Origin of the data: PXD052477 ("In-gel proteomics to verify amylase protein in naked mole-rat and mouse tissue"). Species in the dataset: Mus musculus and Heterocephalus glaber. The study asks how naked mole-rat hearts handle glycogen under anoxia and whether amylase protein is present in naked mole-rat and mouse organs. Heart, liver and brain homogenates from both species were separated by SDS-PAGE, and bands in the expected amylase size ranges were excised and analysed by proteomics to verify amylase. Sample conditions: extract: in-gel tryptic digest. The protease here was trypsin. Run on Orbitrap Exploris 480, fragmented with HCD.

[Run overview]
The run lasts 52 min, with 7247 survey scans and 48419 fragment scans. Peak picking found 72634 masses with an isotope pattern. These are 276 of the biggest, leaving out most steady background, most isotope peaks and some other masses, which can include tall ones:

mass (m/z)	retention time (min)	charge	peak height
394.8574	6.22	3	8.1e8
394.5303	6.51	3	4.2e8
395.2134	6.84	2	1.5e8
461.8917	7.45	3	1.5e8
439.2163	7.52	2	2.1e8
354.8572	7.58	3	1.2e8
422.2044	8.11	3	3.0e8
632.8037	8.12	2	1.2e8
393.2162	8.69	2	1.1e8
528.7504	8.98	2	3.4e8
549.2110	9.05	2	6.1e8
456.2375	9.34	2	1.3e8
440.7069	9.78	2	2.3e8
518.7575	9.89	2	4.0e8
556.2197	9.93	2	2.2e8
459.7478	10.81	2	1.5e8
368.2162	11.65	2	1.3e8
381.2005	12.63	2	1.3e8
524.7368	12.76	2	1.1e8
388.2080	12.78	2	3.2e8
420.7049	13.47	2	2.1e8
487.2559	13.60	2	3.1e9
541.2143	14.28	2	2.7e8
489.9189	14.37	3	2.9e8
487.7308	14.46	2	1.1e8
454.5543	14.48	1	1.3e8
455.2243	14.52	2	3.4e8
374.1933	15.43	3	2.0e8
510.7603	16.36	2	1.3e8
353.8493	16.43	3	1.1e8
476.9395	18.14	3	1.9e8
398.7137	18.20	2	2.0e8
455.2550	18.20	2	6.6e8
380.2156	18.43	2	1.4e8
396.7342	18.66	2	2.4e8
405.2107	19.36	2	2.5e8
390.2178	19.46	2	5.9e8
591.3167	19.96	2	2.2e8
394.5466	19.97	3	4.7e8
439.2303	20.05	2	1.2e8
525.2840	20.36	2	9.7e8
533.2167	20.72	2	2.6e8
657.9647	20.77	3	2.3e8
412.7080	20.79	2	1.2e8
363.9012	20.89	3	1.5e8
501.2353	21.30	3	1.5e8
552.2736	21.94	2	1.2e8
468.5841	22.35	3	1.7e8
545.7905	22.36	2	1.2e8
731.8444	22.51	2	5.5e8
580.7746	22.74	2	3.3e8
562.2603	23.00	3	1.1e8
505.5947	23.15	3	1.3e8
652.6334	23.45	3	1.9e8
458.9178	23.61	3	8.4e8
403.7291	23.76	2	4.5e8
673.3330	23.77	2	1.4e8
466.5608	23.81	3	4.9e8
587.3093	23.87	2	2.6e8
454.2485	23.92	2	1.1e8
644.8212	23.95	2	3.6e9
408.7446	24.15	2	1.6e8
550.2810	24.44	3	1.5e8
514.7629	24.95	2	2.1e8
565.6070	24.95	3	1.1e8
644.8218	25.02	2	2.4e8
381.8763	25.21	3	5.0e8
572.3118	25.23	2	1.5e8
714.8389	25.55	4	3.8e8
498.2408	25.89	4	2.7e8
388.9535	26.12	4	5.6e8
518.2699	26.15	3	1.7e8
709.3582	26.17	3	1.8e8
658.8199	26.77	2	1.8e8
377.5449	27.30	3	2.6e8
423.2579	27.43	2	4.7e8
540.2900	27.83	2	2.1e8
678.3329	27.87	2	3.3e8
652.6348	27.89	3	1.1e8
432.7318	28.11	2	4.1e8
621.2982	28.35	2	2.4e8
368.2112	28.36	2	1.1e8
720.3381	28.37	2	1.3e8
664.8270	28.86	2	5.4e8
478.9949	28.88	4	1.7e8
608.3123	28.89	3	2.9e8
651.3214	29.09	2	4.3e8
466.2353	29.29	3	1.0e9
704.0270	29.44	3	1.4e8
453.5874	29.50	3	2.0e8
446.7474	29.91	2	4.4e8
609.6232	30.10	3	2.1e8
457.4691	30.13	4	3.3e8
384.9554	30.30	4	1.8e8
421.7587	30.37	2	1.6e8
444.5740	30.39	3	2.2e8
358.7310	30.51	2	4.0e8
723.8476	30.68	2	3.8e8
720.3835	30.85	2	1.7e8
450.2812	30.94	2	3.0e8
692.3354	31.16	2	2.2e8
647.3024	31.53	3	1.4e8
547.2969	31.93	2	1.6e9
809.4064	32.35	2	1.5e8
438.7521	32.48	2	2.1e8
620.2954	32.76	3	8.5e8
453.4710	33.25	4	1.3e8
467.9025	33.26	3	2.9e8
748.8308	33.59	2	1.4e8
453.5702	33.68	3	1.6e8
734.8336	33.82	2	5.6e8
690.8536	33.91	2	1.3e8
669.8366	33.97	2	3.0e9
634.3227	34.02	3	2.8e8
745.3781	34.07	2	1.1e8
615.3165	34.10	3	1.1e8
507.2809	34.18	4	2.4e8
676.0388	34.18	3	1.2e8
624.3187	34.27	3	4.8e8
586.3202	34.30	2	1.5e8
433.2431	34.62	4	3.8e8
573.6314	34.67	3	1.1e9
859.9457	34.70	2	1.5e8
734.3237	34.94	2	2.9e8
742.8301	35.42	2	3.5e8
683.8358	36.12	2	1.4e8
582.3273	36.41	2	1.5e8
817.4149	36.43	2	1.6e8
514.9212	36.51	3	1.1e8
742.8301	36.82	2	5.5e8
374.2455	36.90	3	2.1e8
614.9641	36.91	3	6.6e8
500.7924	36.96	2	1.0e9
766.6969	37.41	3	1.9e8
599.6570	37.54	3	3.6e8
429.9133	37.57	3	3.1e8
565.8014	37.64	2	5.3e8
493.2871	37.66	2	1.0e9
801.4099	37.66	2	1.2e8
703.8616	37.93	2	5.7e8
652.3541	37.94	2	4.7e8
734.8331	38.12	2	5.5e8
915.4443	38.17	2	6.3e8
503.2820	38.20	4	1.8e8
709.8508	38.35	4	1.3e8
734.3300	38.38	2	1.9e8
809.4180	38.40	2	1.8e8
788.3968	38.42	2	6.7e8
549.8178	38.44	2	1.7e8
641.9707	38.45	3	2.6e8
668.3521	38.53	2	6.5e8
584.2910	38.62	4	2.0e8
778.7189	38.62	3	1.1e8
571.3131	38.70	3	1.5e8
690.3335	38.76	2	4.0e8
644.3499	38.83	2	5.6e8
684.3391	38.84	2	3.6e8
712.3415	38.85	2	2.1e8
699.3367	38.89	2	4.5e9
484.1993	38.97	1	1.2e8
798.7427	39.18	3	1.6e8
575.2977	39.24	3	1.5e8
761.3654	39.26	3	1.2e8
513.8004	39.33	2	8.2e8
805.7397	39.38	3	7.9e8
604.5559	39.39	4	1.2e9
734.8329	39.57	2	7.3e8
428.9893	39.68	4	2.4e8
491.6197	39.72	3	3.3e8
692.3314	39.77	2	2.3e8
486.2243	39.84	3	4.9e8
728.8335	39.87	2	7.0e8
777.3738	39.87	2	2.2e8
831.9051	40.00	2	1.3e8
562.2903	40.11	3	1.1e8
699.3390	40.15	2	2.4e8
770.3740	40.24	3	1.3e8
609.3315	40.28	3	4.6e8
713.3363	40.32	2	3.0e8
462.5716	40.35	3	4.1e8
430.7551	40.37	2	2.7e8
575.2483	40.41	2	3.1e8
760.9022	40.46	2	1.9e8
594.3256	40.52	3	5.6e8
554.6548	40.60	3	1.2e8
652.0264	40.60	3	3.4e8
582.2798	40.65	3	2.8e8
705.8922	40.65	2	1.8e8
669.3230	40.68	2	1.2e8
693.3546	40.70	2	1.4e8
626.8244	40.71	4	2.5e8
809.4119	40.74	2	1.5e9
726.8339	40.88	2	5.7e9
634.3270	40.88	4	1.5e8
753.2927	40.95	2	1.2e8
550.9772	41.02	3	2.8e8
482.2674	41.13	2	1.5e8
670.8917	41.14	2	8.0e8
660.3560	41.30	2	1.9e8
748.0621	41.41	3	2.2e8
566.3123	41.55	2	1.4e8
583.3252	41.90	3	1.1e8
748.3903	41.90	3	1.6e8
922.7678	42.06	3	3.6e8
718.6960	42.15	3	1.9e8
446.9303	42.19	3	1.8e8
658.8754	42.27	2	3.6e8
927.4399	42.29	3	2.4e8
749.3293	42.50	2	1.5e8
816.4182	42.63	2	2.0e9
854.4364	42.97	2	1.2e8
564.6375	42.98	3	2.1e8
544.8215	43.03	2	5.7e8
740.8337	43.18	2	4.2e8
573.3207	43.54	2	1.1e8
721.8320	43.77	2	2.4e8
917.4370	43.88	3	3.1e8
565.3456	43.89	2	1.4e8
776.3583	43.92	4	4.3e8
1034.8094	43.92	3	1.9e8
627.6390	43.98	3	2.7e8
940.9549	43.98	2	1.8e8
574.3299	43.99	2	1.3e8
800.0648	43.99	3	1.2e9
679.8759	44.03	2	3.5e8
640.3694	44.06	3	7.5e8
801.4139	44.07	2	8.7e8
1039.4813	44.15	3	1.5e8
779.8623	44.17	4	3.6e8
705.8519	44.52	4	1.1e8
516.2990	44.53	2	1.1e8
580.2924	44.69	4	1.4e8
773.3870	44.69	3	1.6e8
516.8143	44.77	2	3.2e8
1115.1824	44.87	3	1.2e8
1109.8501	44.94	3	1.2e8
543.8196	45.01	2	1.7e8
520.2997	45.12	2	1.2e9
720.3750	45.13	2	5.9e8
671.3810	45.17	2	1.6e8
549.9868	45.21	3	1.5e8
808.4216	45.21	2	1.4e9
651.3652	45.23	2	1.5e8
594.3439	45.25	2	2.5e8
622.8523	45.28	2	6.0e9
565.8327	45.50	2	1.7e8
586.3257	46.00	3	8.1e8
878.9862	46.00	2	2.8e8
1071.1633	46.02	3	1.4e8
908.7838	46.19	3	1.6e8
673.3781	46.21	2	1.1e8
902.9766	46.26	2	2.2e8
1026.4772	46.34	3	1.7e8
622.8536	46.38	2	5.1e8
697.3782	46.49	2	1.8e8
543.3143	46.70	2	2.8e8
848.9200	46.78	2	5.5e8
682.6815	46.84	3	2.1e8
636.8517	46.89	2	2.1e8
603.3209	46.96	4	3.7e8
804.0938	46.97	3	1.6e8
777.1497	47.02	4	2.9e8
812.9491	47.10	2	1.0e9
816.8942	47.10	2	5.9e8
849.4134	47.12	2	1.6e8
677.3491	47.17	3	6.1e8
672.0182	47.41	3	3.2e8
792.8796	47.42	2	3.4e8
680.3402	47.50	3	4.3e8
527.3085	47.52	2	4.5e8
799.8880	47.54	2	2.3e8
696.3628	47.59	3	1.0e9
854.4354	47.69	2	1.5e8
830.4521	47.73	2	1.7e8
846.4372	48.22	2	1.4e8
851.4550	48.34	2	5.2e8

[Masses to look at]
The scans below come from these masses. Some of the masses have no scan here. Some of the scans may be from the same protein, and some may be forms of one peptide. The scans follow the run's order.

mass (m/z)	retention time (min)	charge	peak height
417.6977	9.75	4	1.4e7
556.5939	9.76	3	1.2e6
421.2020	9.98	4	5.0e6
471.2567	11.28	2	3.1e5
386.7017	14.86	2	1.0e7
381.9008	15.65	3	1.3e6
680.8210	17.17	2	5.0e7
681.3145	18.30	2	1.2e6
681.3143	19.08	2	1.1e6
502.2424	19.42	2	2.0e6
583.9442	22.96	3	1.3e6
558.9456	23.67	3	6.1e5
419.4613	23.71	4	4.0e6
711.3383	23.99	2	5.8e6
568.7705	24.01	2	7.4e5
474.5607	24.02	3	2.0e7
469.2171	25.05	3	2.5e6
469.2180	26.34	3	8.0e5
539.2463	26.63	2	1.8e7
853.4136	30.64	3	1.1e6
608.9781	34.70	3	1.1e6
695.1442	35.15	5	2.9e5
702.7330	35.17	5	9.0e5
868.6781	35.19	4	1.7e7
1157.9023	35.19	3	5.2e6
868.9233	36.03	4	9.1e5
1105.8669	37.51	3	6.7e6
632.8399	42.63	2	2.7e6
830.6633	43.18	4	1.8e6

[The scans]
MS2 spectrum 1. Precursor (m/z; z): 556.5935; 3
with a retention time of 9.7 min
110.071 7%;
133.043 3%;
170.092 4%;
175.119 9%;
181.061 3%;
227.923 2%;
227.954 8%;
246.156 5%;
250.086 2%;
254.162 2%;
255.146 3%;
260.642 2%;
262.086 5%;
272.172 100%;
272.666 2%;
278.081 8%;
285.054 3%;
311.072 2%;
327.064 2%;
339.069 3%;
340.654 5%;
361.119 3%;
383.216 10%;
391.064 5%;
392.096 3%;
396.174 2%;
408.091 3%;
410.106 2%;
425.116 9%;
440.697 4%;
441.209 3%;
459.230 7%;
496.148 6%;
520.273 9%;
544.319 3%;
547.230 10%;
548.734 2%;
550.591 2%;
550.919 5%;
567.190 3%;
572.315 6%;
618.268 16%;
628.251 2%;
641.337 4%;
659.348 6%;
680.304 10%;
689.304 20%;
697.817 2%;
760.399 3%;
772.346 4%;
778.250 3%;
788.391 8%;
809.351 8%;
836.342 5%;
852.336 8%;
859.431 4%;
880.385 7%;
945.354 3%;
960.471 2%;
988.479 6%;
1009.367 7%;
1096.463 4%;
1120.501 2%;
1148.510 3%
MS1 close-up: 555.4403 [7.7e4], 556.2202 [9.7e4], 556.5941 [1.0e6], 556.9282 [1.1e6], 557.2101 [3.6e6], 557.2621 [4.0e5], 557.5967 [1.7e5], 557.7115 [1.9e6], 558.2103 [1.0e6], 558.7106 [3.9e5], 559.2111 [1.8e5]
Best candidate: GRGSTISEAEC(cam)HHAR
How sure: very high, 99%
From: PHD finger protein 24 (Phf24, Q80TL4, Mus musculus)
Matched peaks: 110.071 is immonium H, 133.043 is immonium C(cam), 175.119 is y1, 246.156 is y2, 260.642 is y4++, 340.654 is y5++, 361.119 is internal AEC(cam), 383.216 is y3, 396.174 is y6-H2O++, 440.697 is y7++, 459.230 is b5, 520.273 is y4, 544.319 is a6, 548.734 is y9++, 550.591 is parent-H2O+++, 550.919 is parent-NH3+++, 572.315 is b6, 641.337 is b7-H2O, 659.348 is b7, 680.304 is y5, 760.399 is a8, 788.391 is b8, 809.351 is y6, 859.431 is b9, 880.385 is y7, 960.471 is a10, 988.479 is b10, 1096.463 is y9, 1120.501 is a11, 1148.510 is b11

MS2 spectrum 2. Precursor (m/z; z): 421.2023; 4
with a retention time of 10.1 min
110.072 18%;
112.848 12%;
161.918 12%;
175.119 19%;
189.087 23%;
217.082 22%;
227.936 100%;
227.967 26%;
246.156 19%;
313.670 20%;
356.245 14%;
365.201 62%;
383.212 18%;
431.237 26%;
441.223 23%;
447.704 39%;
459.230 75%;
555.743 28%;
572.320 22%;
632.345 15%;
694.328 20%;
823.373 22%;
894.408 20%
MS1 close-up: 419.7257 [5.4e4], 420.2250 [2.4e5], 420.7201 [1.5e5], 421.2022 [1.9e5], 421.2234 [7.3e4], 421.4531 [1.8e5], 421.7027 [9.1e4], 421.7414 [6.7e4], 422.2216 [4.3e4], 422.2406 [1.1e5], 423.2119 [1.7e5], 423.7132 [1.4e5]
Compared with scan 1, this peptide measures about 14.02 Da heavier. Shared peaks include scan 1's b5, b6, y1, y2 and y3. Moved by the same mass, divided by the ion's charge: that scan's y5 to 694.328, y6 to 823.373, y7 to 894.408, y7++ to 447.704, y9++ to 555.743.
Best candidate: GRGSTISEAEC(pam)HHAR
How sure: moderate, 70%
From: PHD finger protein 24 (Phf24, Q80TL4, Mus musculus), if the peptide is right
Matched peaks: 110.072 is immonium H, 175.119 is y1, 189.087 is internal ST, 217.082 is internal SE, 246.156 is y2, 383.212 is y3, 431.237 is a5, 441.223 is b5-H2O, 447.704 is y7++, 459.230 is b5, 555.743 is y9++, 572.320 is b6, 694.328 is y5, 823.373 is y6, 894.408 is y7

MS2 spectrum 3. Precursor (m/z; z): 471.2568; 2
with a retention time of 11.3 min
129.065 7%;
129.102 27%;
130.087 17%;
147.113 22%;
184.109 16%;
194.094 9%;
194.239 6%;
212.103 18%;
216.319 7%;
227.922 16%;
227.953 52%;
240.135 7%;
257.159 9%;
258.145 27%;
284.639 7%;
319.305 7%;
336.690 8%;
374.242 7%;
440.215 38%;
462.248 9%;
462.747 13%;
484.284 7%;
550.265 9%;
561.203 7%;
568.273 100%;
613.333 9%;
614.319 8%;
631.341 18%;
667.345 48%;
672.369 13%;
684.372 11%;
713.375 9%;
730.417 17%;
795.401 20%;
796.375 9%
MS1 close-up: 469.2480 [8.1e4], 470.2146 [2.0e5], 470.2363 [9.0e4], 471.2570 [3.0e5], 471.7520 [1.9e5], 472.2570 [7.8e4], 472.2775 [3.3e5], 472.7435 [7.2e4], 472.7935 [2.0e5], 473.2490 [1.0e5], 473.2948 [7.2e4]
Best candidate: QT(-h2o)VEQVQK
How sure: high, 90%
From: PHD finger protein 24 (Phf24, Q80TL4, Mus musculus)
Matched peaks: 129.102 is y1-H2O, 130.087 is y1-NH3, 147.113 is y1, 184.109 is a2, 194.094 is b2-H2O, 212.103 is b2, 257.159 is y2-H2O, 258.145 is y2-NH3, 374.242 is y3, 440.215 is b4, 462.248 is parent-H2O++, 462.747 is parent-NH3++, 550.265 is b5-H2O, 568.273 is b5, 613.333 is y5-H2O, 614.319 is y5-NH3, 631.341 is y5, 667.345 is b6, 713.375 is y6-NH3, 730.417 is y6, 795.401 is b7

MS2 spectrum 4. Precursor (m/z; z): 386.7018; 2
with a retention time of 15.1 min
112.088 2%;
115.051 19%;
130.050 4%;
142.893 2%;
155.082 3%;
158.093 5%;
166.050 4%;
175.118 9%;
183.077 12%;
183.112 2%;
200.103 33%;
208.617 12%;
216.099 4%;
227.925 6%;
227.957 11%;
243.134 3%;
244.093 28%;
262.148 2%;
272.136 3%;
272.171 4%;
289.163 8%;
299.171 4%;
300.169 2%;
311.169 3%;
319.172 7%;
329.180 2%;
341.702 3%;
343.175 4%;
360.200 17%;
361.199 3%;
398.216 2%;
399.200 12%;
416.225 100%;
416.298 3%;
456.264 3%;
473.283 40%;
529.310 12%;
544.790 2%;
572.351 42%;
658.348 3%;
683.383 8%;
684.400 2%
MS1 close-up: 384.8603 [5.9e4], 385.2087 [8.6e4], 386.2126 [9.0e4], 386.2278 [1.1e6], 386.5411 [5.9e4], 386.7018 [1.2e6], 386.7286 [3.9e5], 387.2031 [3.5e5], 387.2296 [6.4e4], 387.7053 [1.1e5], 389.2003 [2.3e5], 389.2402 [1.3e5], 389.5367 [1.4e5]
Best candidate: GGELPGSR
How sure: very high, 99%
From: PHD finger protein 24 (Phf24, Q80TL4, Mus musculus)
Matched peaks: 112.088 is immonium R-NH3, 115.051 is b2, 155.082 is internal PG, 158.093 is y1-NH3, 175.118 is y1, 200.103 is y4-NH3++, 208.617 is y4++, 216.099 is a3, 243.134 is internal EL, 244.093 is b3, 262.148 is y2, 319.172 is y3, 398.216 is y4-H2O, 399.200 is y4-NH3, 416.225 is y4, 529.310 is y5, 658.348 is y6

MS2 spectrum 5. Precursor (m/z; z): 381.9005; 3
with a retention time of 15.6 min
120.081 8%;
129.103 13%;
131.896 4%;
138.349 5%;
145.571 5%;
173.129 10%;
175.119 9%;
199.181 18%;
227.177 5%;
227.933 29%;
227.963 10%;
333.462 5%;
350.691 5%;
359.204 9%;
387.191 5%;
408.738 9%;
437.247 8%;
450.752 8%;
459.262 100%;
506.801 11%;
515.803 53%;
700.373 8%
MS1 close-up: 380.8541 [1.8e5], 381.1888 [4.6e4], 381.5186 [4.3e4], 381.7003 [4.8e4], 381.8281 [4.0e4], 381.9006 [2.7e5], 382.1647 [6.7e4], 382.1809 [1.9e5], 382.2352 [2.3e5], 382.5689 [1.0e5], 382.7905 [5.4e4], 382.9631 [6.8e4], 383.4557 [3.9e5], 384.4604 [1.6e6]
Best candidate: LLTVKERER
How sure: high, 95%
From: PHD finger protein 24 (Phf24, Q80TL4, Mus musculus)
Matched peaks: 175.119 is y1, 199.181 is a2, 227.177 is b2, 350.691 is y5-NH3++, 359.204 is y5++, 408.738 is y6++, 450.752 is y7-NH3++, 459.262 is y7++, 506.801 is y8-H2O++, 515.803 is y8++, 700.373 is y5-NH3

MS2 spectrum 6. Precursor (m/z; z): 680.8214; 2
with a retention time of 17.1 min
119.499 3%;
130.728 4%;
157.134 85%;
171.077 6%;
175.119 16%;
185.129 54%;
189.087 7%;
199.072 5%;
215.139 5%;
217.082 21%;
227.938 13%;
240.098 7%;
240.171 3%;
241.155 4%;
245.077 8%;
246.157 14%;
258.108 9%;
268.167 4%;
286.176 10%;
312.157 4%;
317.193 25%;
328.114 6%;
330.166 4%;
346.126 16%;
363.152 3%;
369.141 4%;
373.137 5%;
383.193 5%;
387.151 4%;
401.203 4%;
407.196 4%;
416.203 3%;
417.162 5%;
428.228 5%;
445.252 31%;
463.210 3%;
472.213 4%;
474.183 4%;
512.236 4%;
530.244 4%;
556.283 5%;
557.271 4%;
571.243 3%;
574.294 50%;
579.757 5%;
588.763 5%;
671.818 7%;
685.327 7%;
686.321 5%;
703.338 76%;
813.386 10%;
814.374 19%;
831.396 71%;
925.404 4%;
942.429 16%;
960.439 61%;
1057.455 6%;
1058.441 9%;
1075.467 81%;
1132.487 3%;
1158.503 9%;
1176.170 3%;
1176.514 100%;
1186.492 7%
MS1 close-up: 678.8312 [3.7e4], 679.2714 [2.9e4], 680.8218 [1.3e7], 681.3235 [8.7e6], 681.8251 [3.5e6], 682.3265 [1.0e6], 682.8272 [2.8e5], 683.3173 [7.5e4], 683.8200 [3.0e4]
Best candidate: ALTDEQEEQAAR
How sure: very high, 99%
From: PHD finger protein 24 (Phf24, Q80TL4, Mus musculus)
Matched peaks: 157.134 is a2, 175.119 is y1, 185.129 is b2, 189.087 is internal TD-CO, 199.072 is internal TD-H2O, 215.139 is internal LT, 217.082 is internal TD, 240.098 is internal EQ-H2O, 245.077 is internal DE, 246.157 is y2, 258.108 is internal EQ, 268.167 is b3-H2O, 286.176 is b3, 312.157 is internal LTD-H2O, 317.193 is y3, 328.114 is internal TDE-H2O, 330.166 is internal LTD, 346.126 is internal TDE, 369.141 is internal EQE-H2O, 373.137 is internal DEQ, 383.193 is b4-H2O, 387.151 is internal EQE, 401.203 is b4, 407.196 is y7-H2O++, 416.203 is y7++, 428.228 is y4-NH3, 445.252 is y4, 472.213 is y8-NH3++, 474.183 is internal TDEQ, 512.236 is b5-H2O, 530.244 is b5, 556.283 is y5-H2O, 557.271 is y5-NH3, 574.294 is y5, 579.757 is y10-H2O++, 588.763 is y10++, 671.818 is parent-H2O++, 685.327 is y6-H2O, 703.338 is y6, 813.386 is y7-H2O, 814.374 is y7-NH3, 831.396 is y7, 942.429 is y8-H2O, 960.439 is y8, 1057.455 is y9-H2O, 1058.441 is y9-NH3, 1075.467 is y9, 1158.503 is y10-H2O, 1176.514 is y10

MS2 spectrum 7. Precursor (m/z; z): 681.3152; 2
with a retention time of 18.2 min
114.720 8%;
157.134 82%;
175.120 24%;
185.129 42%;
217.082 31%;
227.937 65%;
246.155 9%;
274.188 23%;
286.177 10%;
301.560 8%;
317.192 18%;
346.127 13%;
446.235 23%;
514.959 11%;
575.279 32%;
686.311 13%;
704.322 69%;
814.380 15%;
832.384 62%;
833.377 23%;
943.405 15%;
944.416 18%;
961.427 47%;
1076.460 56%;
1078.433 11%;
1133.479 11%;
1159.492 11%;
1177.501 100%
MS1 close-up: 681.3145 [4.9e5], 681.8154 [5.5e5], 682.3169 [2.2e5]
Compared with scan 6, this peptide measures about 0.99 Da heavier. Recurring here: that scan's b2, b3, y1, y2 and y3. Moved by the same mass: that scan's y4 to 446.235, y5 to 575.279, y6 to 704.322, y7 to 832.384, y8 to 961.427.
Best candidate: ALTDEQEEQ(deam)AAR
How sure: very high, 99%
From: PHD finger protein 24 (Phf24, Q80TL4, Mus musculus)
Matched peaks: 157.134 is a2, 175.120 is y1, 185.129 is b2, 217.082 is internal TD, 246.155 is y2, 286.177 is b3, 317.192 is y3, 346.127 is internal TDE, 446.235 is y4, 575.279 is y5, 686.311 is y6-H2O, 704.322 is y6, 814.380 is y7-H2O, 832.384 is y7, 943.405 is y8-H2O, 944.416 is y8-H2O 13C, 961.427 is y8, 1076.460 is y9, 1159.492 is y10-H2O, 1177.501 is y10

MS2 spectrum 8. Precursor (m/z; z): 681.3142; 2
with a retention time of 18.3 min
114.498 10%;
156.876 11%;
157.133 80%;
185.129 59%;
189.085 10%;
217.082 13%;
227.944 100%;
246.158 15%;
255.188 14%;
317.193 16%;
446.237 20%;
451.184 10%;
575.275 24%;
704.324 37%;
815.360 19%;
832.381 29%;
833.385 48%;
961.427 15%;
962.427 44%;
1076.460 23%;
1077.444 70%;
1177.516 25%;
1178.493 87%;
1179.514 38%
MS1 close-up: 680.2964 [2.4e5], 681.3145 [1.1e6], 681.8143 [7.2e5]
Same precursor as scan 7 and at about the same time. Shared peaks include scan 7's y3, y4, y5, y6, y7, y8, y9 and y10.
Best candidate: ALTDEQEEQ(deam)AAR
How sure: very high, 99%
From: PHD finger protein 24 (Phf24, Q80TL4, Mus musculus)
Matched peaks: 157.133 is a2, 185.129 is b2, 217.082 is internal TD, 246.158 is y2, 317.193 is y3, 446.237 is y4, 575.275 is y5, 704.324 is y6, 815.360 is y7-NH3, 832.381 is y7, 961.427 is y8, 1076.460 is y9, 1177.516 is y10

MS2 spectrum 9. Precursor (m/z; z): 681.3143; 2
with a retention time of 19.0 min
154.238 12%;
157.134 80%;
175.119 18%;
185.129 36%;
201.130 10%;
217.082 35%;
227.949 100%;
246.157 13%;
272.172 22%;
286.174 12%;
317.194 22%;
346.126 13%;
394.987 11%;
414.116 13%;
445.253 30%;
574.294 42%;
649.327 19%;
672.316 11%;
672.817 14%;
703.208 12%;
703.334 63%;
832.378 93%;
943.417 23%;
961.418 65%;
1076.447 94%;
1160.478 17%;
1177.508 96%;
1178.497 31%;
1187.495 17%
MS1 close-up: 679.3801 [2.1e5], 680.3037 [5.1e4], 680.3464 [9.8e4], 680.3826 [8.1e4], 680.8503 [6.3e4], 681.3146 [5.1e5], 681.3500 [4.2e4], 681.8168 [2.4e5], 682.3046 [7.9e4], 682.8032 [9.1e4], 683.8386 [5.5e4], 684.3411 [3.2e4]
Same precursor as scan 8. A modification may sit on another residue here, which would move the fragments between the two sites. Shared peaks include that scan's b2, y2, y3, y7, y8, y9 and y10.
Best candidate: ALTDEQ(deam)EEQAAR
How sure: very high, 99%
From: PHD finger protein 24 (Phf24, Q80TL4, Mus musculus)
Matched peaks: 157.134 is a2, 175.119 is y1, 185.129 is b2, 217.082 is internal TD, 246.157 is y2, 286.174 is b3, 317.194 is y3, 346.126 is internal TDE, 445.253 is y4, 574.294 is y5, 672.316 is parent-H2O++, 672.817 is parent-H2O++ 13C, 703.334 is y6, 832.378 is y7, 943.417 is y8-H2O, 961.418 is y8, 1076.447 is y9, 1160.478 is y10-NH3, 1177.508 is y10, 1187.495 is b11

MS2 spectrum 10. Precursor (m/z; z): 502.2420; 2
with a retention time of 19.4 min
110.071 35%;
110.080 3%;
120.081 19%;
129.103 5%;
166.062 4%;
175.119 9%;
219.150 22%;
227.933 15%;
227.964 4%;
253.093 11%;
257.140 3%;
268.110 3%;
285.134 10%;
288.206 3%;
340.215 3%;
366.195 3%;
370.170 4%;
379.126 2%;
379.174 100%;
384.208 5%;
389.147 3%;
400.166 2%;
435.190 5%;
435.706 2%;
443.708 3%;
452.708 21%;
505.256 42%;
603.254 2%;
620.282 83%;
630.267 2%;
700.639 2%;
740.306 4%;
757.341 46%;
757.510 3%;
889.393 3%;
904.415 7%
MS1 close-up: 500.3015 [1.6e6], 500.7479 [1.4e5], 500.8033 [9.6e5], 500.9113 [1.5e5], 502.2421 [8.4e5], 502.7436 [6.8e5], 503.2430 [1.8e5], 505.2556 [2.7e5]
Best candidate: VFHDGC(cam)LR
How sure: very high, 99%
From: PHD finger protein 24 (Phf24, Q80TL4, Mus musculus)
Matched peaks: 110.071 is immonium H, 120.081 is immonium F, 175.119 is y1, 219.150 is a2, 253.093 is internal HD, 257.140 is internal FH-CO, 285.134 is internal FH, 288.206 is y2, 366.195 is b3-H2O, 370.170 is y6-H2O++, 379.174 is y6++, 443.708 is y7-H2O++, 452.708 is y7++, 505.256 is y4, 603.254 is y5-NH3, 620.282 is y5, 757.341 is y6, 904.415 is y7

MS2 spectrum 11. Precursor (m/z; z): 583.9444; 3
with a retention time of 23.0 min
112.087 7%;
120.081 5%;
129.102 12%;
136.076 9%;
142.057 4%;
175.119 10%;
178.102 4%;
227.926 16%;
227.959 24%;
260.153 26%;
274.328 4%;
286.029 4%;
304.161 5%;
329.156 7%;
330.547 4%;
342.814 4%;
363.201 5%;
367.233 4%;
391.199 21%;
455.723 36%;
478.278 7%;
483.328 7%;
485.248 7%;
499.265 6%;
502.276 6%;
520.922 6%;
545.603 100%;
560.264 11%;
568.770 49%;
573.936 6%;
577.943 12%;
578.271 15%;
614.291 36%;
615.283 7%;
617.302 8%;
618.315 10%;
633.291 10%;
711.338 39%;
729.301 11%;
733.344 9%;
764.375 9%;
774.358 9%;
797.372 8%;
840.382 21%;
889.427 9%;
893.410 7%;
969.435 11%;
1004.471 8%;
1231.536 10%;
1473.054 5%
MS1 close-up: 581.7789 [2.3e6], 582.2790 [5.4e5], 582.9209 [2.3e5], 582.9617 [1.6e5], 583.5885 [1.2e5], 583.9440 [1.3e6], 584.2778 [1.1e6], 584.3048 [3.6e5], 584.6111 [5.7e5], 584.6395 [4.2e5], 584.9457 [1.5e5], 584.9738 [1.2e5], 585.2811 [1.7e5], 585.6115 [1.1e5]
Best candidate: DGRGVEPEEFDRTSR
How sure: very high, 99%
From: PHD finger protein 24 (Phf24, Q80TL4, Mus musculus)
Matched peaks: 112.087 is immonium R-NH3, 120.081 is immonium F, 175.119 is y1, 260.153 is y4++, 329.156 is b3, 363.201 is y3, 391.199 is y6++, 455.723 is y7++, 485.248 is b5, 502.276 is y4-NH3, 545.603 is y14+++, 560.264 is y9-NH3++, 568.770 is y9++, 577.943 is parent-H2O+++, 578.271 is parent-NH3+++, 614.291 is b6, 617.302 is y5-NH3, 633.291 is y10++, 711.338 is b7, 764.375 is y6-NH3, 840.382 is b8, 893.410 is y7-NH3, 969.435 is b9, 1231.536 is b11

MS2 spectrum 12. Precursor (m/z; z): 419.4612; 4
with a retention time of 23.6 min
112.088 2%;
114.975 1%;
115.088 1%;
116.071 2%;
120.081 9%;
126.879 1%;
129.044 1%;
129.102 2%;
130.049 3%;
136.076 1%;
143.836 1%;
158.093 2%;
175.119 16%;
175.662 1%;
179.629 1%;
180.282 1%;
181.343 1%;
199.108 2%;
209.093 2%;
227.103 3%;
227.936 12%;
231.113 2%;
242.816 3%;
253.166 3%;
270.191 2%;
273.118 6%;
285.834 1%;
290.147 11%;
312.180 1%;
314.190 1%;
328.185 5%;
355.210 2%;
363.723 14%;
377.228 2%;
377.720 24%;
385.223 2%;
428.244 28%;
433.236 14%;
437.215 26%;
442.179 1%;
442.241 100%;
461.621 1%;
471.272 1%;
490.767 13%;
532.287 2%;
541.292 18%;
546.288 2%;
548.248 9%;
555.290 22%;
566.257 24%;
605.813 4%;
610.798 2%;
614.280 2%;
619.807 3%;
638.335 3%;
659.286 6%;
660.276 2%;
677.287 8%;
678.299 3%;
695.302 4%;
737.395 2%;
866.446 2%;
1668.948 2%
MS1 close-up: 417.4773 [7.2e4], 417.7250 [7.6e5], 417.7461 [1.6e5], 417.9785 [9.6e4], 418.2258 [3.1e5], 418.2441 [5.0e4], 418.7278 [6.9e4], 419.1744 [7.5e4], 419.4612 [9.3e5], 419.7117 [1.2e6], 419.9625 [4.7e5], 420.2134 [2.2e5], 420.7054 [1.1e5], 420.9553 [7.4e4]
Best candidate: LRDGRGVEPEEFDR
How sure: very high, 99%
From: PHD finger protein 24 (Phf24, Q80TL4, Mus musculus)
Matched peaks: 112.088 is immonium R-NH3, 120.081 is immonium F, 158.093 is y1-NH3, 175.119 is y1, 199.108 is internal EP-CO, 209.093 is internal EP-H2O, 227.103 is internal EP, 253.166 is b2-NH3, 270.191 is b2, 273.118 is y2-NH3, 290.147 is y2, 328.185 is b6++, 377.720 is b7++, 385.223 is b3, 433.236 is b8-H2O++, 437.215 is y3, 442.241 is b4, 490.767 is b9++, 546.288 is b10-H2O++, 548.248 is y4-H2O, 555.290 is b10++, 566.257 is y4, 610.798 is b11-H2O++, 619.807 is b11++, 638.335 is b6-NH3, 677.287 is y5-H2O, 695.302 is y5, 866.446 is b8-NH3

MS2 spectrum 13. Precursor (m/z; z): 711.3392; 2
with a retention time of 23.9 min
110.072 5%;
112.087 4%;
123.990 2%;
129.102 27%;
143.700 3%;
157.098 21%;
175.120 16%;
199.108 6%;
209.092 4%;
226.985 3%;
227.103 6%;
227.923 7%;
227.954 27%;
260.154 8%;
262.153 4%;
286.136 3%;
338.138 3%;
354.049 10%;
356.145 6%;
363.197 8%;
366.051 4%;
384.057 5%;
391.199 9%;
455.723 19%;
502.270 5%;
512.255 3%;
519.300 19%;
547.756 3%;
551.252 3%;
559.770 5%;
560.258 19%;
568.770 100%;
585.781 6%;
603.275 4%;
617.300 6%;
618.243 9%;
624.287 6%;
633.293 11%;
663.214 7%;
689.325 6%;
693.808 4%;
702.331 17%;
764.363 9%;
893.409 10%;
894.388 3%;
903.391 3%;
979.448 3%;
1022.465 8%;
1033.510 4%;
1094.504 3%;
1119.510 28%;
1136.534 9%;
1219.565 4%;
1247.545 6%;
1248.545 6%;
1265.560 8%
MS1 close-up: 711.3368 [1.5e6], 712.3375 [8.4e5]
Compared with scan 11, the neutral mass is about 328.15 Da lighter. Shared peaks include scan 11's y1, y3, y6++, y7++, y9++ and y10++. Moved by the same mass: scan 11's b5 to 157.098 (b2 here), b6 to 286.136 (b3 here).
Best candidate: GVEPEEFDRTSR
How sure: very high, 99%
From: PHD finger protein 24 (Phf24, Q80TL4, Mus musculus)
Matched peaks: 112.087 is immonium R-NH3, 129.102 is a2, 157.098 is b2, 175.120 is y1, 199.108 is internal EP-CO, 209.092 is internal EP-H2O, 227.103 is internal EP, 262.153 is y2, 286.136 is b3, 356.145 is internal EPE, 363.197 is y3, 391.199 is y6++, 455.723 is y7++, 502.270 is y4-NH3, 519.300 is y4, 559.770 is y9-H2O++, 560.258 is y9-NH3++, 568.770 is y9++, 617.300 is y5-NH3, 618.243 is internal PEEFD, 624.287 is b11++, 633.293 is y10++, 702.331 is parent-H2O++, 764.363 is y6-NH3, 893.409 is y7-NH3, 1022.465 is y8-NH3, 1119.510 is y9-NH3, 1136.534 is y9, 1219.565 is a11, 1247.545 is b11, 1248.545 is y10-NH3, 1265.560 is y10

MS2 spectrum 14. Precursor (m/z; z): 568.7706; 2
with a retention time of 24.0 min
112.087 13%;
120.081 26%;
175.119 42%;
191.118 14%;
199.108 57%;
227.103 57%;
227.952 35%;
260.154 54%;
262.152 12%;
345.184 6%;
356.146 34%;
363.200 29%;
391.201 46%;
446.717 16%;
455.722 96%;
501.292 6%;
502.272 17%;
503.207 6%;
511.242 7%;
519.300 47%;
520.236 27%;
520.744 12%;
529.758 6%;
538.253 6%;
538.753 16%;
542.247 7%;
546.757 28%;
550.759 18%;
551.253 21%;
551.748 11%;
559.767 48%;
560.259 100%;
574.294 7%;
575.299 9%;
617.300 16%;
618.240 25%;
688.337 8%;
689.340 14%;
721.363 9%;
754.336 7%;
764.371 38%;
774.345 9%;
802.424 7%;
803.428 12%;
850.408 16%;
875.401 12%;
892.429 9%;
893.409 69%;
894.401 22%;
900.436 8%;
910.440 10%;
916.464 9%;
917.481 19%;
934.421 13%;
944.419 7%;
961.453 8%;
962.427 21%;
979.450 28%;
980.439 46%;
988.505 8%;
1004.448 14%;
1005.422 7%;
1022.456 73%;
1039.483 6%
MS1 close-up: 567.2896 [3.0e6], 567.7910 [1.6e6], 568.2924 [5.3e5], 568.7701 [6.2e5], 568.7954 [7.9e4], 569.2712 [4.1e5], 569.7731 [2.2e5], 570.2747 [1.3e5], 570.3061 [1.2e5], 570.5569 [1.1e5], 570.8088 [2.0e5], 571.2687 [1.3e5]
Against scan 13, the neutral mass is about 285.14 Da lighter. The two peak together, so the shorter may have broken off the longer in the ion source. The peaks in common include scan 13's y1, y2, y3, y4, y6++ and y7++. Shifted by that mass: that scan's b11 to 962.427 (b8 here).
Best candidate: PEEFDRTSR
How sure: very high, 99%
From: PHD finger protein 24 (Phf24, Q80TL4, Mus musculus)
Matched peaks: 112.087 is immonium R-NH3, 120.081 is immonium F, 175.119 is y1, 199.108 is a2, 227.103 is b2, 260.154 is y4++, 262.152 is y2, 345.184 is y3-H2O, 356.146 is b3, 363.200 is y3, 391.201 is y6++, 446.717 is y7-H2O++, 455.722 is y7++, 501.292 is y4-H2O, 502.272 is y4-NH3, 503.207 is b4, 511.242 is y8-H2O++, 519.300 is y4, 559.767 is parent-H2O++, 560.259 is parent-NH3++, 617.300 is y5-NH3, 618.240 is b5, 764.371 is y6-NH3, 774.345 is b6, 875.401 is b7, 892.429 is y7-H2O, 893.409 is y7-NH3, 910.440 is y7, 944.419 is b8-H2O, 962.427 is b8, 1022.456 is y8-NH3, 1039.483 is y8

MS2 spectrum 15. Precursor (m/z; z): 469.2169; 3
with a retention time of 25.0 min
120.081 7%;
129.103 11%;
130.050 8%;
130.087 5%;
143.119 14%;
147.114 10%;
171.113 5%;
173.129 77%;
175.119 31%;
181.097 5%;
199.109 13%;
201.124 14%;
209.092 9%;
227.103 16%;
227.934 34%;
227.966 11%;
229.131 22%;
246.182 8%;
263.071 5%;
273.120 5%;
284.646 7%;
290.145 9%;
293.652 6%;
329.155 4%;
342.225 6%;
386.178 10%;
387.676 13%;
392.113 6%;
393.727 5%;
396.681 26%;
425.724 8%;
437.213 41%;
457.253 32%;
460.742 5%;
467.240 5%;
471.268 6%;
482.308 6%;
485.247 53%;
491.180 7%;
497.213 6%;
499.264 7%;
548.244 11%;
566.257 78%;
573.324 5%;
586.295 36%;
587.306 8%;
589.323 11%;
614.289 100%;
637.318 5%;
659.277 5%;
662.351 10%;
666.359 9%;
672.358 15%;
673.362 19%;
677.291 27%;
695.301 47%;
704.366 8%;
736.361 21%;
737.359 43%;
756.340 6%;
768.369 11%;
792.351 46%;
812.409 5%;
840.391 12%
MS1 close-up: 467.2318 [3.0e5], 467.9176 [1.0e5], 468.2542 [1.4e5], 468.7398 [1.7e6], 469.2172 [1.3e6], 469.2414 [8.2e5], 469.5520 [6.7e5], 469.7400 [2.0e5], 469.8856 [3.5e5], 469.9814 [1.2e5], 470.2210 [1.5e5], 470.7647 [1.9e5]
Against scan 12, the neutral mass is about 269.19 Da lighter. The peaks in common include that scan's y1, y2, y3, y4 and y5.
Best candidate: DGRGVEPEEFDR
How sure: very high, 99%
From: PHD finger protein 24 (Phf24, Q80TL4, Mus musculus)
Matched peaks: 120.081 is immonium F, 175.119 is y1, 199.109 is internal EP-CO, 209.092 is internal EP-H2O, 227.103 is internal EP, 273.120 is y2-NH3, 290.145 is y2, 329.155 is b3, 386.178 is b4, 387.676 is y6-H2O++, 396.681 is y6++, 437.213 is y3, 457.253 is a5, 467.240 is b5-H2O, 485.247 is b5, 548.244 is y4-H2O, 566.257 is y4, 586.295 is a6, 614.289 is b6, 677.291 is y5-H2O, 695.301 is y5, 792.351 is y6, 840.391 is b8

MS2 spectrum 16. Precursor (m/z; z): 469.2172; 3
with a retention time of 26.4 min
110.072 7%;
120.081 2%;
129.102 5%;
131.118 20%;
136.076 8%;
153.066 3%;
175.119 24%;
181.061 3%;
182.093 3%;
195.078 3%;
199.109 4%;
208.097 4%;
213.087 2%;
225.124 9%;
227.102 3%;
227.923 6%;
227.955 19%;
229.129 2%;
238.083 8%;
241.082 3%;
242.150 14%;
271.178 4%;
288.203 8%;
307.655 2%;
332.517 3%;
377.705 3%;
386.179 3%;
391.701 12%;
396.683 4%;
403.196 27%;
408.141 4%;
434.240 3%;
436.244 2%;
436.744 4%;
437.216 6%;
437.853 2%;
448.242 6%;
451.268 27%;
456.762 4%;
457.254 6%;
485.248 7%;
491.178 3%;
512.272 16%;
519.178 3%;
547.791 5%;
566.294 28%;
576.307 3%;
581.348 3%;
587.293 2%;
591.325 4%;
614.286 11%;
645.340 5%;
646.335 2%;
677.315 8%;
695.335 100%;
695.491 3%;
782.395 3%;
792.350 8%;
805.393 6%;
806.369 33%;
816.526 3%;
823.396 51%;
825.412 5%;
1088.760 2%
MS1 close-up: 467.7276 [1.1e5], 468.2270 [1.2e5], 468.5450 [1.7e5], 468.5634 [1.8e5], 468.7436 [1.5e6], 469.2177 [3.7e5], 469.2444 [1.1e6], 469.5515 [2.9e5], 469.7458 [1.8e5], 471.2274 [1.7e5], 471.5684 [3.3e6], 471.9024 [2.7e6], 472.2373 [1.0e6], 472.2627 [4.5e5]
Same precursor as scan 15. The peaks in common include scan 15's b4, b5, b6, y1, y3, y6 and y6++.
Best candidate: DGRGVEPEEFDR
How sure: high, 90%
From: PHD finger protein 24 (Phf24, Q80TL4, Mus musculus)
Matched peaks: 120.081 is immonium F, 175.119 is y1, 386.179 is b4, 396.683 is y6++, 437.216 is y3, 457.254 is a5, 485.248 is b5, 614.286 is b6, 792.350 is y6
Further peaks fit a co-eluting peptide: IQEDYLR/2 at m/z 468.74, with 242.150 is b2, 288.203 is y2, 451.268 is y3, 566.294 is y4, 695.335 is y5, 823.396 is y6

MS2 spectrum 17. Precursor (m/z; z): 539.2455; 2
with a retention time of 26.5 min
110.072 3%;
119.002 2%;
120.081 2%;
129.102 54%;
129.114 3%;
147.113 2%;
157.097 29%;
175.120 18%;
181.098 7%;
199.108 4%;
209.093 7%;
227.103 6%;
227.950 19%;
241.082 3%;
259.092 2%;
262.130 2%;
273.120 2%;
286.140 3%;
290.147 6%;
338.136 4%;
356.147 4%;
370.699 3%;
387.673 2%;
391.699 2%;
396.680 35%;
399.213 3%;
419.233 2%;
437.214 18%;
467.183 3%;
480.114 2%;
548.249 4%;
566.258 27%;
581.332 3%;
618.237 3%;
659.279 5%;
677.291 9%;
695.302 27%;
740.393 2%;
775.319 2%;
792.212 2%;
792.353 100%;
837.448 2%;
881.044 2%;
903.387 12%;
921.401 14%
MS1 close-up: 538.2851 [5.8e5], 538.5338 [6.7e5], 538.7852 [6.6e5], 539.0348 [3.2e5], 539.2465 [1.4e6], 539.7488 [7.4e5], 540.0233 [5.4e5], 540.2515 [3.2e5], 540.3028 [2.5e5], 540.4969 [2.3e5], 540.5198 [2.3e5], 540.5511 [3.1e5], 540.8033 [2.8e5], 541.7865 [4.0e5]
Compared with scan 15, the neutral mass is about 328.15 Da lighter. Recurring here: that scan's y1, y2, y3, y4, y5, y6 and y6++. Shifted by that mass: that scan's b5 to 157.097 (b2 here), b6 to 286.140 (b3 here).
Best candidate: GVEPEEFDR
How sure: very high, 99%
From: PHD finger protein 24 (Phf24, Q80TL4, Mus musculus)
Matched peaks: 120.081 is immonium F, 129.102 is a2, 129.114 is immonium R, 157.097 is b2, 175.120 is y1, 199.108 is internal EP-CO, 209.093 is internal EP-H2O, 227.103 is internal EP, 241.082 is internal EE-H2O, 259.092 is internal EE, 273.120 is y2-NH3, 286.140 is b3, 290.147 is y2, 338.136 is internal EPE-H2O, 356.147 is internal EPE, 387.673 is y6-H2O++, 396.680 is y6++, 437.214 is y3, 548.249 is y4-H2O, 566.258 is y4, 677.291 is y5-H2O, 695.302 is y5, 792.353 is y6, 921.401 is y7

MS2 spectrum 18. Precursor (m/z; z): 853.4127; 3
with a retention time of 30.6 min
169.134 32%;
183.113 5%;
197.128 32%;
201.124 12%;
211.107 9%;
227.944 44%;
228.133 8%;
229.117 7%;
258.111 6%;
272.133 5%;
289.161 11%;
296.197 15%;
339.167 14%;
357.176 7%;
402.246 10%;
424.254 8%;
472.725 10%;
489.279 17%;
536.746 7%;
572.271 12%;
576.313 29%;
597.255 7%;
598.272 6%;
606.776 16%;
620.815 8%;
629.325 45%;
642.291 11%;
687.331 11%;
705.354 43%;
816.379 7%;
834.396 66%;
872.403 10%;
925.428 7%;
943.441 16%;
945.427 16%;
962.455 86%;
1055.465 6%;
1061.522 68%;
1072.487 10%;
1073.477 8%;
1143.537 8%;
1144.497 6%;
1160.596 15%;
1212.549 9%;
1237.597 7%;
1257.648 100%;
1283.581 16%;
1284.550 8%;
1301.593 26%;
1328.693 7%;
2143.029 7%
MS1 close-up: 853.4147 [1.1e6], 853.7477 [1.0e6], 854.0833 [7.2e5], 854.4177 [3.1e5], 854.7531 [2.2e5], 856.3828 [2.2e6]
Best candidate: EVQEEKEAEASAPVVQEESSINR
How sure: very high, 99%
From: PHD finger protein 24 (Phf24, Q80TL4, Mus musculus)
Matched peaks: 169.134 is internal PV-CO, 197.128 is internal PV, 201.124 is a2, 211.107 is b2-H2O, 228.133 is internal VQ, 229.117 is b2, 258.111 is internal QE, 272.133 is y2-NH3, 289.161 is y2, 296.197 is internal PVV, 339.167 is b3-H2O, 357.176 is b3, 402.246 is y3, 424.254 is internal PVVQ, 472.725 is y8-H2O++, 489.279 is y4, 536.746 is b9++, 572.271 is b10++, 576.313 is y5, 597.255 is b5-H2O, 606.776 is b11-H2O++, 620.815 is y11-NH3++, 629.325 is y11++, 642.291 is b12-H2O++, 705.354 is y6, 816.379 is y7-H2O, 834.396 is y7, 872.403 is b7, 925.428 is b8-H2O, 943.441 is b8, 945.427 is y8-NH3, 962.455 is y8, 1055.465 is b9-NH3, 1061.522 is y9, 1072.487 is b9, 1143.537 is b10, 1160.596 is y10, 1212.549 is b11-H2O, 1257.648 is y11, 1283.581 is b12-H2O, 1284.550 is b12-NH3, 1301.593 is b12, 1328.693 is y12

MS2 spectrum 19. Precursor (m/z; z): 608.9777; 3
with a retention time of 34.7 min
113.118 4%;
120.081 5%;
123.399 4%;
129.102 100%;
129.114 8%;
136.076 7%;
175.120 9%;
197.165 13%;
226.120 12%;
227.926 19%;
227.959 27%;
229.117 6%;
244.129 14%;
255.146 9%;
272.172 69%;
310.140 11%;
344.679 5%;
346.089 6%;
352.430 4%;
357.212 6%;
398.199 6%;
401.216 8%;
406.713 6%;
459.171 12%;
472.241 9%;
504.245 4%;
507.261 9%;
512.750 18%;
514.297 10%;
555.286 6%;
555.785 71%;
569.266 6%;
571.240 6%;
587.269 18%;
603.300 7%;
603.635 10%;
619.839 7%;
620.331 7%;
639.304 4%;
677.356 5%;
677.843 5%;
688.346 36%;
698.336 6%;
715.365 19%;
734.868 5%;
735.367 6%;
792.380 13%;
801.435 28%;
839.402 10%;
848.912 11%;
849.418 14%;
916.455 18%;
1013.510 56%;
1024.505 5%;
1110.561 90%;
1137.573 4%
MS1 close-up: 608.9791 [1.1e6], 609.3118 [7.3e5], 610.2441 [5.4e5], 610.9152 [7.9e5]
Best candidate: KLDDDKPPDIC(pam)LEPR
How sure: high, 90%
From: PHD finger protein 24 (Phf24, Q80TL4, Mus musculus)
Matched peaks: 129.114 is immonium R, 175.120 is y1, 229.117 is internal LD, 244.129 is internal DK, 255.146 is y2-NH3, 272.172 is y2, 310.140 is internal PPD, 344.679 is y5++, 346.089 is internal DDD, 357.212 is b3, 398.199 is b7-NH3++, 401.216 is y3, 406.713 is b7++, 459.171 is internal LDDD, 472.241 is b4, 504.245 is b9-NH3++, 507.261 is y8++, 512.750 is b9++, 514.297 is y4, 555.785 is y9++, 569.266 is b5-H2O, 587.269 is b5, 603.300 is parent-NH3+++, 603.635 is parent-NH3+++ 13C, 619.839 is y10++, 677.356 is y11++, 688.346 is y5, 698.336 is b6-NH3, 715.365 is b6, 734.868 is y12++, 735.367 is y12++ 13C, 792.380 is y13++, 801.435 is y6, 848.912 is y14++, 849.418 is y14++ 13C, 916.455 is y7, 1013.510 is y8, 1024.505 is b9, 1110.561 is y9, 1137.573 is b10

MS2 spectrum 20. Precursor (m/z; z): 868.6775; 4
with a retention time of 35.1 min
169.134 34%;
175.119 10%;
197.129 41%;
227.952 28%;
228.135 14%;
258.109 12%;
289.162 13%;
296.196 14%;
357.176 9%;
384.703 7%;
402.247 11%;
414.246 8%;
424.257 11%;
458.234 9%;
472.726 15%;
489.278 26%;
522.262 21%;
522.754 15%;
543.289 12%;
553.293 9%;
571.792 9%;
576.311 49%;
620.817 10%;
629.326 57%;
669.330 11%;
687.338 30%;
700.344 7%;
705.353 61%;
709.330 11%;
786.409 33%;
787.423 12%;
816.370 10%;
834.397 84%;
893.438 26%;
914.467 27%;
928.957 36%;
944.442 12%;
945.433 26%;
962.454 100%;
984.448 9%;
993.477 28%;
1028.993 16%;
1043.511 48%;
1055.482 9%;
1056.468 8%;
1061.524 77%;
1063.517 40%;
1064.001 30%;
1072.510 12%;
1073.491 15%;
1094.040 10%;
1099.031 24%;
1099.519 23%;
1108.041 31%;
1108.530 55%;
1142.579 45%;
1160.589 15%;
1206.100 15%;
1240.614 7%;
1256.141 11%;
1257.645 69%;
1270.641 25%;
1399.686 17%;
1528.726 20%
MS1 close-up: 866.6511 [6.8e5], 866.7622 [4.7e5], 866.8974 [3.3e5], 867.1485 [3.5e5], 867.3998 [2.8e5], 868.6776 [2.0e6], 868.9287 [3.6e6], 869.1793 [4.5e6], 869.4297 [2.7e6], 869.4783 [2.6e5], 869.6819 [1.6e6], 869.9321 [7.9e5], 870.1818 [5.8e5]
Compared with scan 18, this peptide measures about 913.46 Da heavier. The peaks in common include scan 18's y5, y6, y7, y8, y9, y10, y11 and y11++. Moved by the same mass, divided by the ion's charge: that scan's b2 to 1142.579 (b11 here), b3 to 1270.641 (b12 here), b9++ to 993.477 (b18++ here), b10++ to 1028.993 (b19++ here).
Best candidate: RGTVEGSVQEVQEEKEAEASAPVVQEESSINR
How sure: very high, 99%
From: PHD finger protein 24 (Phf24, Q80TL4, Mus musculus)
Matched peaks: 169.134 is internal PV-CO, 175.119 is y1, 197.129 is internal PV, 228.135 is internal VQ, 258.109 is internal QE, 289.162 is y2, 296.196 is internal PVV, 357.176 is internal VQE, 384.703 is b8-H2O++, 402.247 is y3, 414.246 is b4, 424.257 is internal PVVQ, 472.726 is y8-H2O++, 489.278 is y4, 522.262 is b10++, 522.754 is y9-NH3++, 543.289 is b5, 571.792 is b11++, 576.311 is y5, 620.817 is y11-NH3++, 629.326 is y11++, 669.330 is b7-H2O, 687.338 is b7, 700.344 is b13++, 705.353 is y6, 786.409 is b8, 834.397 is y7, 893.438 is b16++, 914.467 is b9, 928.957 is b17++, 944.442 is y8-H2O, 945.433 is y8-NH3, 962.454 is y8, 993.477 is b18++, 1028.993 is b19++, 1043.511 is b10, 1061.524 is y9, 1064.001 is b20-NH3++, 1072.510 is b20++, 1099.031 is b21-H2O++, 1099.519 is b21-NH3++, 1142.579 is b11, 1160.589 is y10, 1240.614 is y11-NH3, 1257.645 is y11, 1270.641 is b12, 1399.686 is b13, 1528.726 is b14

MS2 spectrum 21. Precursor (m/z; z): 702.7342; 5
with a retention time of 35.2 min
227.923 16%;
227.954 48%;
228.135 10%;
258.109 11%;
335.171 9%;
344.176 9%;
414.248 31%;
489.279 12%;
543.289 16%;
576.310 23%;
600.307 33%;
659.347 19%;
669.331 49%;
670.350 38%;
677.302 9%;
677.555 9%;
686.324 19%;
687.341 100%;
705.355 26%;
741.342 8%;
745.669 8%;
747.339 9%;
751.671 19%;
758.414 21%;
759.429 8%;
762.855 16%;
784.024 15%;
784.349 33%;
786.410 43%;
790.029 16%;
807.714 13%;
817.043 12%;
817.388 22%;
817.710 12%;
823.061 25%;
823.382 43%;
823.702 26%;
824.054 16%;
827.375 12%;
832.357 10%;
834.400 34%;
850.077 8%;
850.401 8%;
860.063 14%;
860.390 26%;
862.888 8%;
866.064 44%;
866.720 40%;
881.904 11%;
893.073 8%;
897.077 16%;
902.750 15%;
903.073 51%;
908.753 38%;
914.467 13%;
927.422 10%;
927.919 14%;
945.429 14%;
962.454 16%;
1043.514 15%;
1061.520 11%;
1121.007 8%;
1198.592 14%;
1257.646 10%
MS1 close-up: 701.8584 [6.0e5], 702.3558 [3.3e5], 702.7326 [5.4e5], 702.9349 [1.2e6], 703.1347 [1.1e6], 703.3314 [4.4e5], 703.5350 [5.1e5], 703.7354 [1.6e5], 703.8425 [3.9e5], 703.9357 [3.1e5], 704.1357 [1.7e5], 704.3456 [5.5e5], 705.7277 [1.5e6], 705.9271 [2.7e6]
Best candidate: no reliable match

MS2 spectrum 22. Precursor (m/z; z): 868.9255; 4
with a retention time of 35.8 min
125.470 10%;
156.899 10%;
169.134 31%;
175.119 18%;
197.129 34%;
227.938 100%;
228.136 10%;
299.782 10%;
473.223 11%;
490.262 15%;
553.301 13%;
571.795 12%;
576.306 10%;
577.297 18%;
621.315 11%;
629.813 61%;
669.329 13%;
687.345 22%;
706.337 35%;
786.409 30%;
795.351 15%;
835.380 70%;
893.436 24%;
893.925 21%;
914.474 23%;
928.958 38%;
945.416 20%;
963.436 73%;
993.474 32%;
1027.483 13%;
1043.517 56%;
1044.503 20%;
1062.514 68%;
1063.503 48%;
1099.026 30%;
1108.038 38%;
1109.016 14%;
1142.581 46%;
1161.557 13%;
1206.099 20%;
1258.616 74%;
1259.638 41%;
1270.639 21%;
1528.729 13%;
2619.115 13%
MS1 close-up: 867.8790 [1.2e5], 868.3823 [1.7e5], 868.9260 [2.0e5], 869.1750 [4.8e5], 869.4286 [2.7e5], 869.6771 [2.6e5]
Compared with scan 20, the neutral mass is about 0.99 Da heavier. The peaks in common include scan 20's b11, b11++, b12, b14, b16++, b17++, b18++ and y1. Moved by the same mass: that scan's y4 to 490.262, y5 to 577.297, y6 to 706.337, y7 to 835.380, y8 to 963.436.
Best candidate: RGTVEGSVQEVQEEKEAEASAPVVQEESSIN(deam)R
How sure: high, 95%
From: PHD finger protein 24 (Phf24, Q80TL4, Mus musculus)
Matched peaks: 169.134 is internal PV-CO, 175.119 is y1, 197.129 is internal PV, 228.136 is internal VQ, 473.223 is y8-H2O++, 490.262 is y4, 553.301 is internal PVVQE, 571.795 is b11++, 577.297 is y5, 621.315 is y11-NH3++, 629.813 is y11++, 669.329 is b7-H2O, 687.345 is b7, 706.337 is y6, 786.409 is b8, 835.380 is y7, 893.436 is b16++, 914.474 is b9, 928.958 is b17++, 945.416 is y8-H2O, 963.436 is y8, 993.474 is b18++, 1043.517 is b10, 1044.503 is y9-H2O, 1062.514 is y9, 1063.503 is b20-H2O++, 1099.026 is b21-H2O++, 1108.038 is b21++, 1142.581 is b11, 1161.557 is y10, 1206.099 is b23++, 1258.616 is y11, 1270.639 is b12, 1528.729 is b14

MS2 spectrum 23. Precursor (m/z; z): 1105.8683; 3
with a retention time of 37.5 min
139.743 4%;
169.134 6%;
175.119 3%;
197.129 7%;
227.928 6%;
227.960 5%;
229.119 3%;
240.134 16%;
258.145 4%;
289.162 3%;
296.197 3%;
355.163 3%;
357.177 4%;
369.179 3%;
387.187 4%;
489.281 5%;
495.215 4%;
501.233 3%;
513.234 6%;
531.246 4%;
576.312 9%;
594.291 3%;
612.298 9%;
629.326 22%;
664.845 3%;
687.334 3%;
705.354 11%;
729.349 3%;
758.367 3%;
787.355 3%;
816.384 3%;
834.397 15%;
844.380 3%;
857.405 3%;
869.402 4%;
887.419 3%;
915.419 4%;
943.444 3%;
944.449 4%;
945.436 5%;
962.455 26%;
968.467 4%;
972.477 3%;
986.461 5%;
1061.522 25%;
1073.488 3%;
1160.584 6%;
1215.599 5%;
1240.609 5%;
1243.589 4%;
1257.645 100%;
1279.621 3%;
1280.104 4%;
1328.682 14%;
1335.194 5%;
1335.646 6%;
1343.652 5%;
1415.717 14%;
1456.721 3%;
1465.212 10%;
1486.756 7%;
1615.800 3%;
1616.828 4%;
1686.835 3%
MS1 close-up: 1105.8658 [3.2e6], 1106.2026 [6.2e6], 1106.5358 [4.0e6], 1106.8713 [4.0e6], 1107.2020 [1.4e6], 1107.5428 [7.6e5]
Relative to scan 20, the neutral mass is about 156.10 Da lighter. Recurring here: scan 20's y5, y6, y7, y8, y9, y10, y11 and y11++. Moved by the same mass: scan 20's b4 to 258.145 (b3 here), b5 to 387.187 (b4 here), b7 to 531.246 (b6 here), b9 to 758.367 (b8 here), b10 to 887.419 (b9 here).
Best candidate: GTVEGSVQEVQEEKEAEASAPVVQEESSINR
How sure: very high, 99%
From: PHD finger protein 24 (Phf24, Q80TL4, Mus musculus)
Matched peaks: 169.134 is internal PV-CO, 175.119 is y1, 197.129 is internal PV, 229.119 is internal VE, 240.134 is b3-H2O, 258.145 is b3, 289.162 is y2, 296.197 is internal PVV, 357.177 is internal VQE, 369.179 is b4-H2O, 387.187 is b4, 489.281 is y4, 513.234 is b6-H2O, 531.246 is b6, 576.312 is y5, 612.298 is b7-H2O, 629.326 is y11++, 664.845 is y12++, 687.334 is y6-H2O, 705.354 is y6, 758.367 is b8, 816.384 is y7-H2O, 834.397 is y7, 869.402 is b9-H2O, 887.419 is b9, 915.419 is b17++, 944.449 is y8-H2O, 945.436 is y8-NH3, 962.455 is y8, 968.467 is b10-H2O, 972.477 is y18++, 1061.522 is y9, 1160.584 is y10, 1240.609 is y11-NH3, 1243.589 is b12, 1257.645 is y11, 1279.621 is y23++, 1328.682 is y12, 1343.652 is y24++, 1415.717 is y13, 1465.212 is y27++, 1486.756 is y14, 1615.800 is y15, 1686.835 is y16

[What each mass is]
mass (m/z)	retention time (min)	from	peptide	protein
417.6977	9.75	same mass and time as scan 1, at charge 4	GRGSTISEAEC(cam)HHAR	Phf24
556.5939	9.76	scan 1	GRGSTISEAEC(cam)HHAR	Phf24
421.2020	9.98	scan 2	GRGSTISEAEC(pam)HHAR (uncertain)	Phf24, if the peptide is right
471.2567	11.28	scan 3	QT(-h2o)VEQVQK	Phf24
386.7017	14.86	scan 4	GGELPGSR	Phf24
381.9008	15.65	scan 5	LLTVKERER	Phf24
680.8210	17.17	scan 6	ALTDEQEEQAAR	Phf24
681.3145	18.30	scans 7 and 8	ALTDEQEEQ(deam)AAR	Phf24
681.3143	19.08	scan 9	ALTDEQ(deam)EEQAAR	Phf24
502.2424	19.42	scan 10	VFHDGC(cam)LR	Phf24
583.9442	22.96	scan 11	DGRGVEPEEFDRTSR	Phf24
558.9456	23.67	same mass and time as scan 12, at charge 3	LRDGRGVEPEEFDR	Phf24
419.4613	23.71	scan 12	LRDGRGVEPEEFDR	Phf24
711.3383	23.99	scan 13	GVEPEEFDRTSR	Phf24
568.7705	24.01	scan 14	PEEFDRTSR	Phf24
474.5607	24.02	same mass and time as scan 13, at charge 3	GVEPEEFDRTSR	Phf24
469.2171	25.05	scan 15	DGRGVEPEEFDR	Phf24
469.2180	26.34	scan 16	DGRGVEPEEFDR	Phf24
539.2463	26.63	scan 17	GVEPEEFDR	Phf24
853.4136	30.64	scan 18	EVQEEKEAEASAPVVQEESSINR	Phf24
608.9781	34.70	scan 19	KLDDDKPPDIC(pam)LEPR	Phf24
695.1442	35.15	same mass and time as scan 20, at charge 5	RGTVEGSVQEVQEEKEAEASAPVVQEESSINR	Phf24
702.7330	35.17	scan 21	unknown	-
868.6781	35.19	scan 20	RGTVEGSVQEVQEEKEAEASAPVVQEESSINR	Phf24
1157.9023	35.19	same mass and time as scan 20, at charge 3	RGTVEGSVQEVQEEKEAEASAPVVQEESSINR	Phf24
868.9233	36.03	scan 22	RGTVEGSVQEVQEEKEAEASAPVVQEESSIN(deam)R	Phf24
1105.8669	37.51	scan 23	GTVEGSVQEVQEEKEAEASAPVVQEESSINR	Phf24
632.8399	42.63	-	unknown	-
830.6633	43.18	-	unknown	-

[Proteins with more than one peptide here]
- Scans 1, 3, 4, 5, 6, 7, 8, 9, 10, 11, 12, 13, 14, 15, 16, 17, 18, 19, 20, 22 and 23: 16 peptides of PHD finger protein 24 (Phf24, Q80TL4, Mus musculus). These scans cover residues 9-16, 37-76, 82-98, 110-124, 153-160, 239-250, 289-297 and 306-320 of its 400 residues. Scan 2 may belong here too.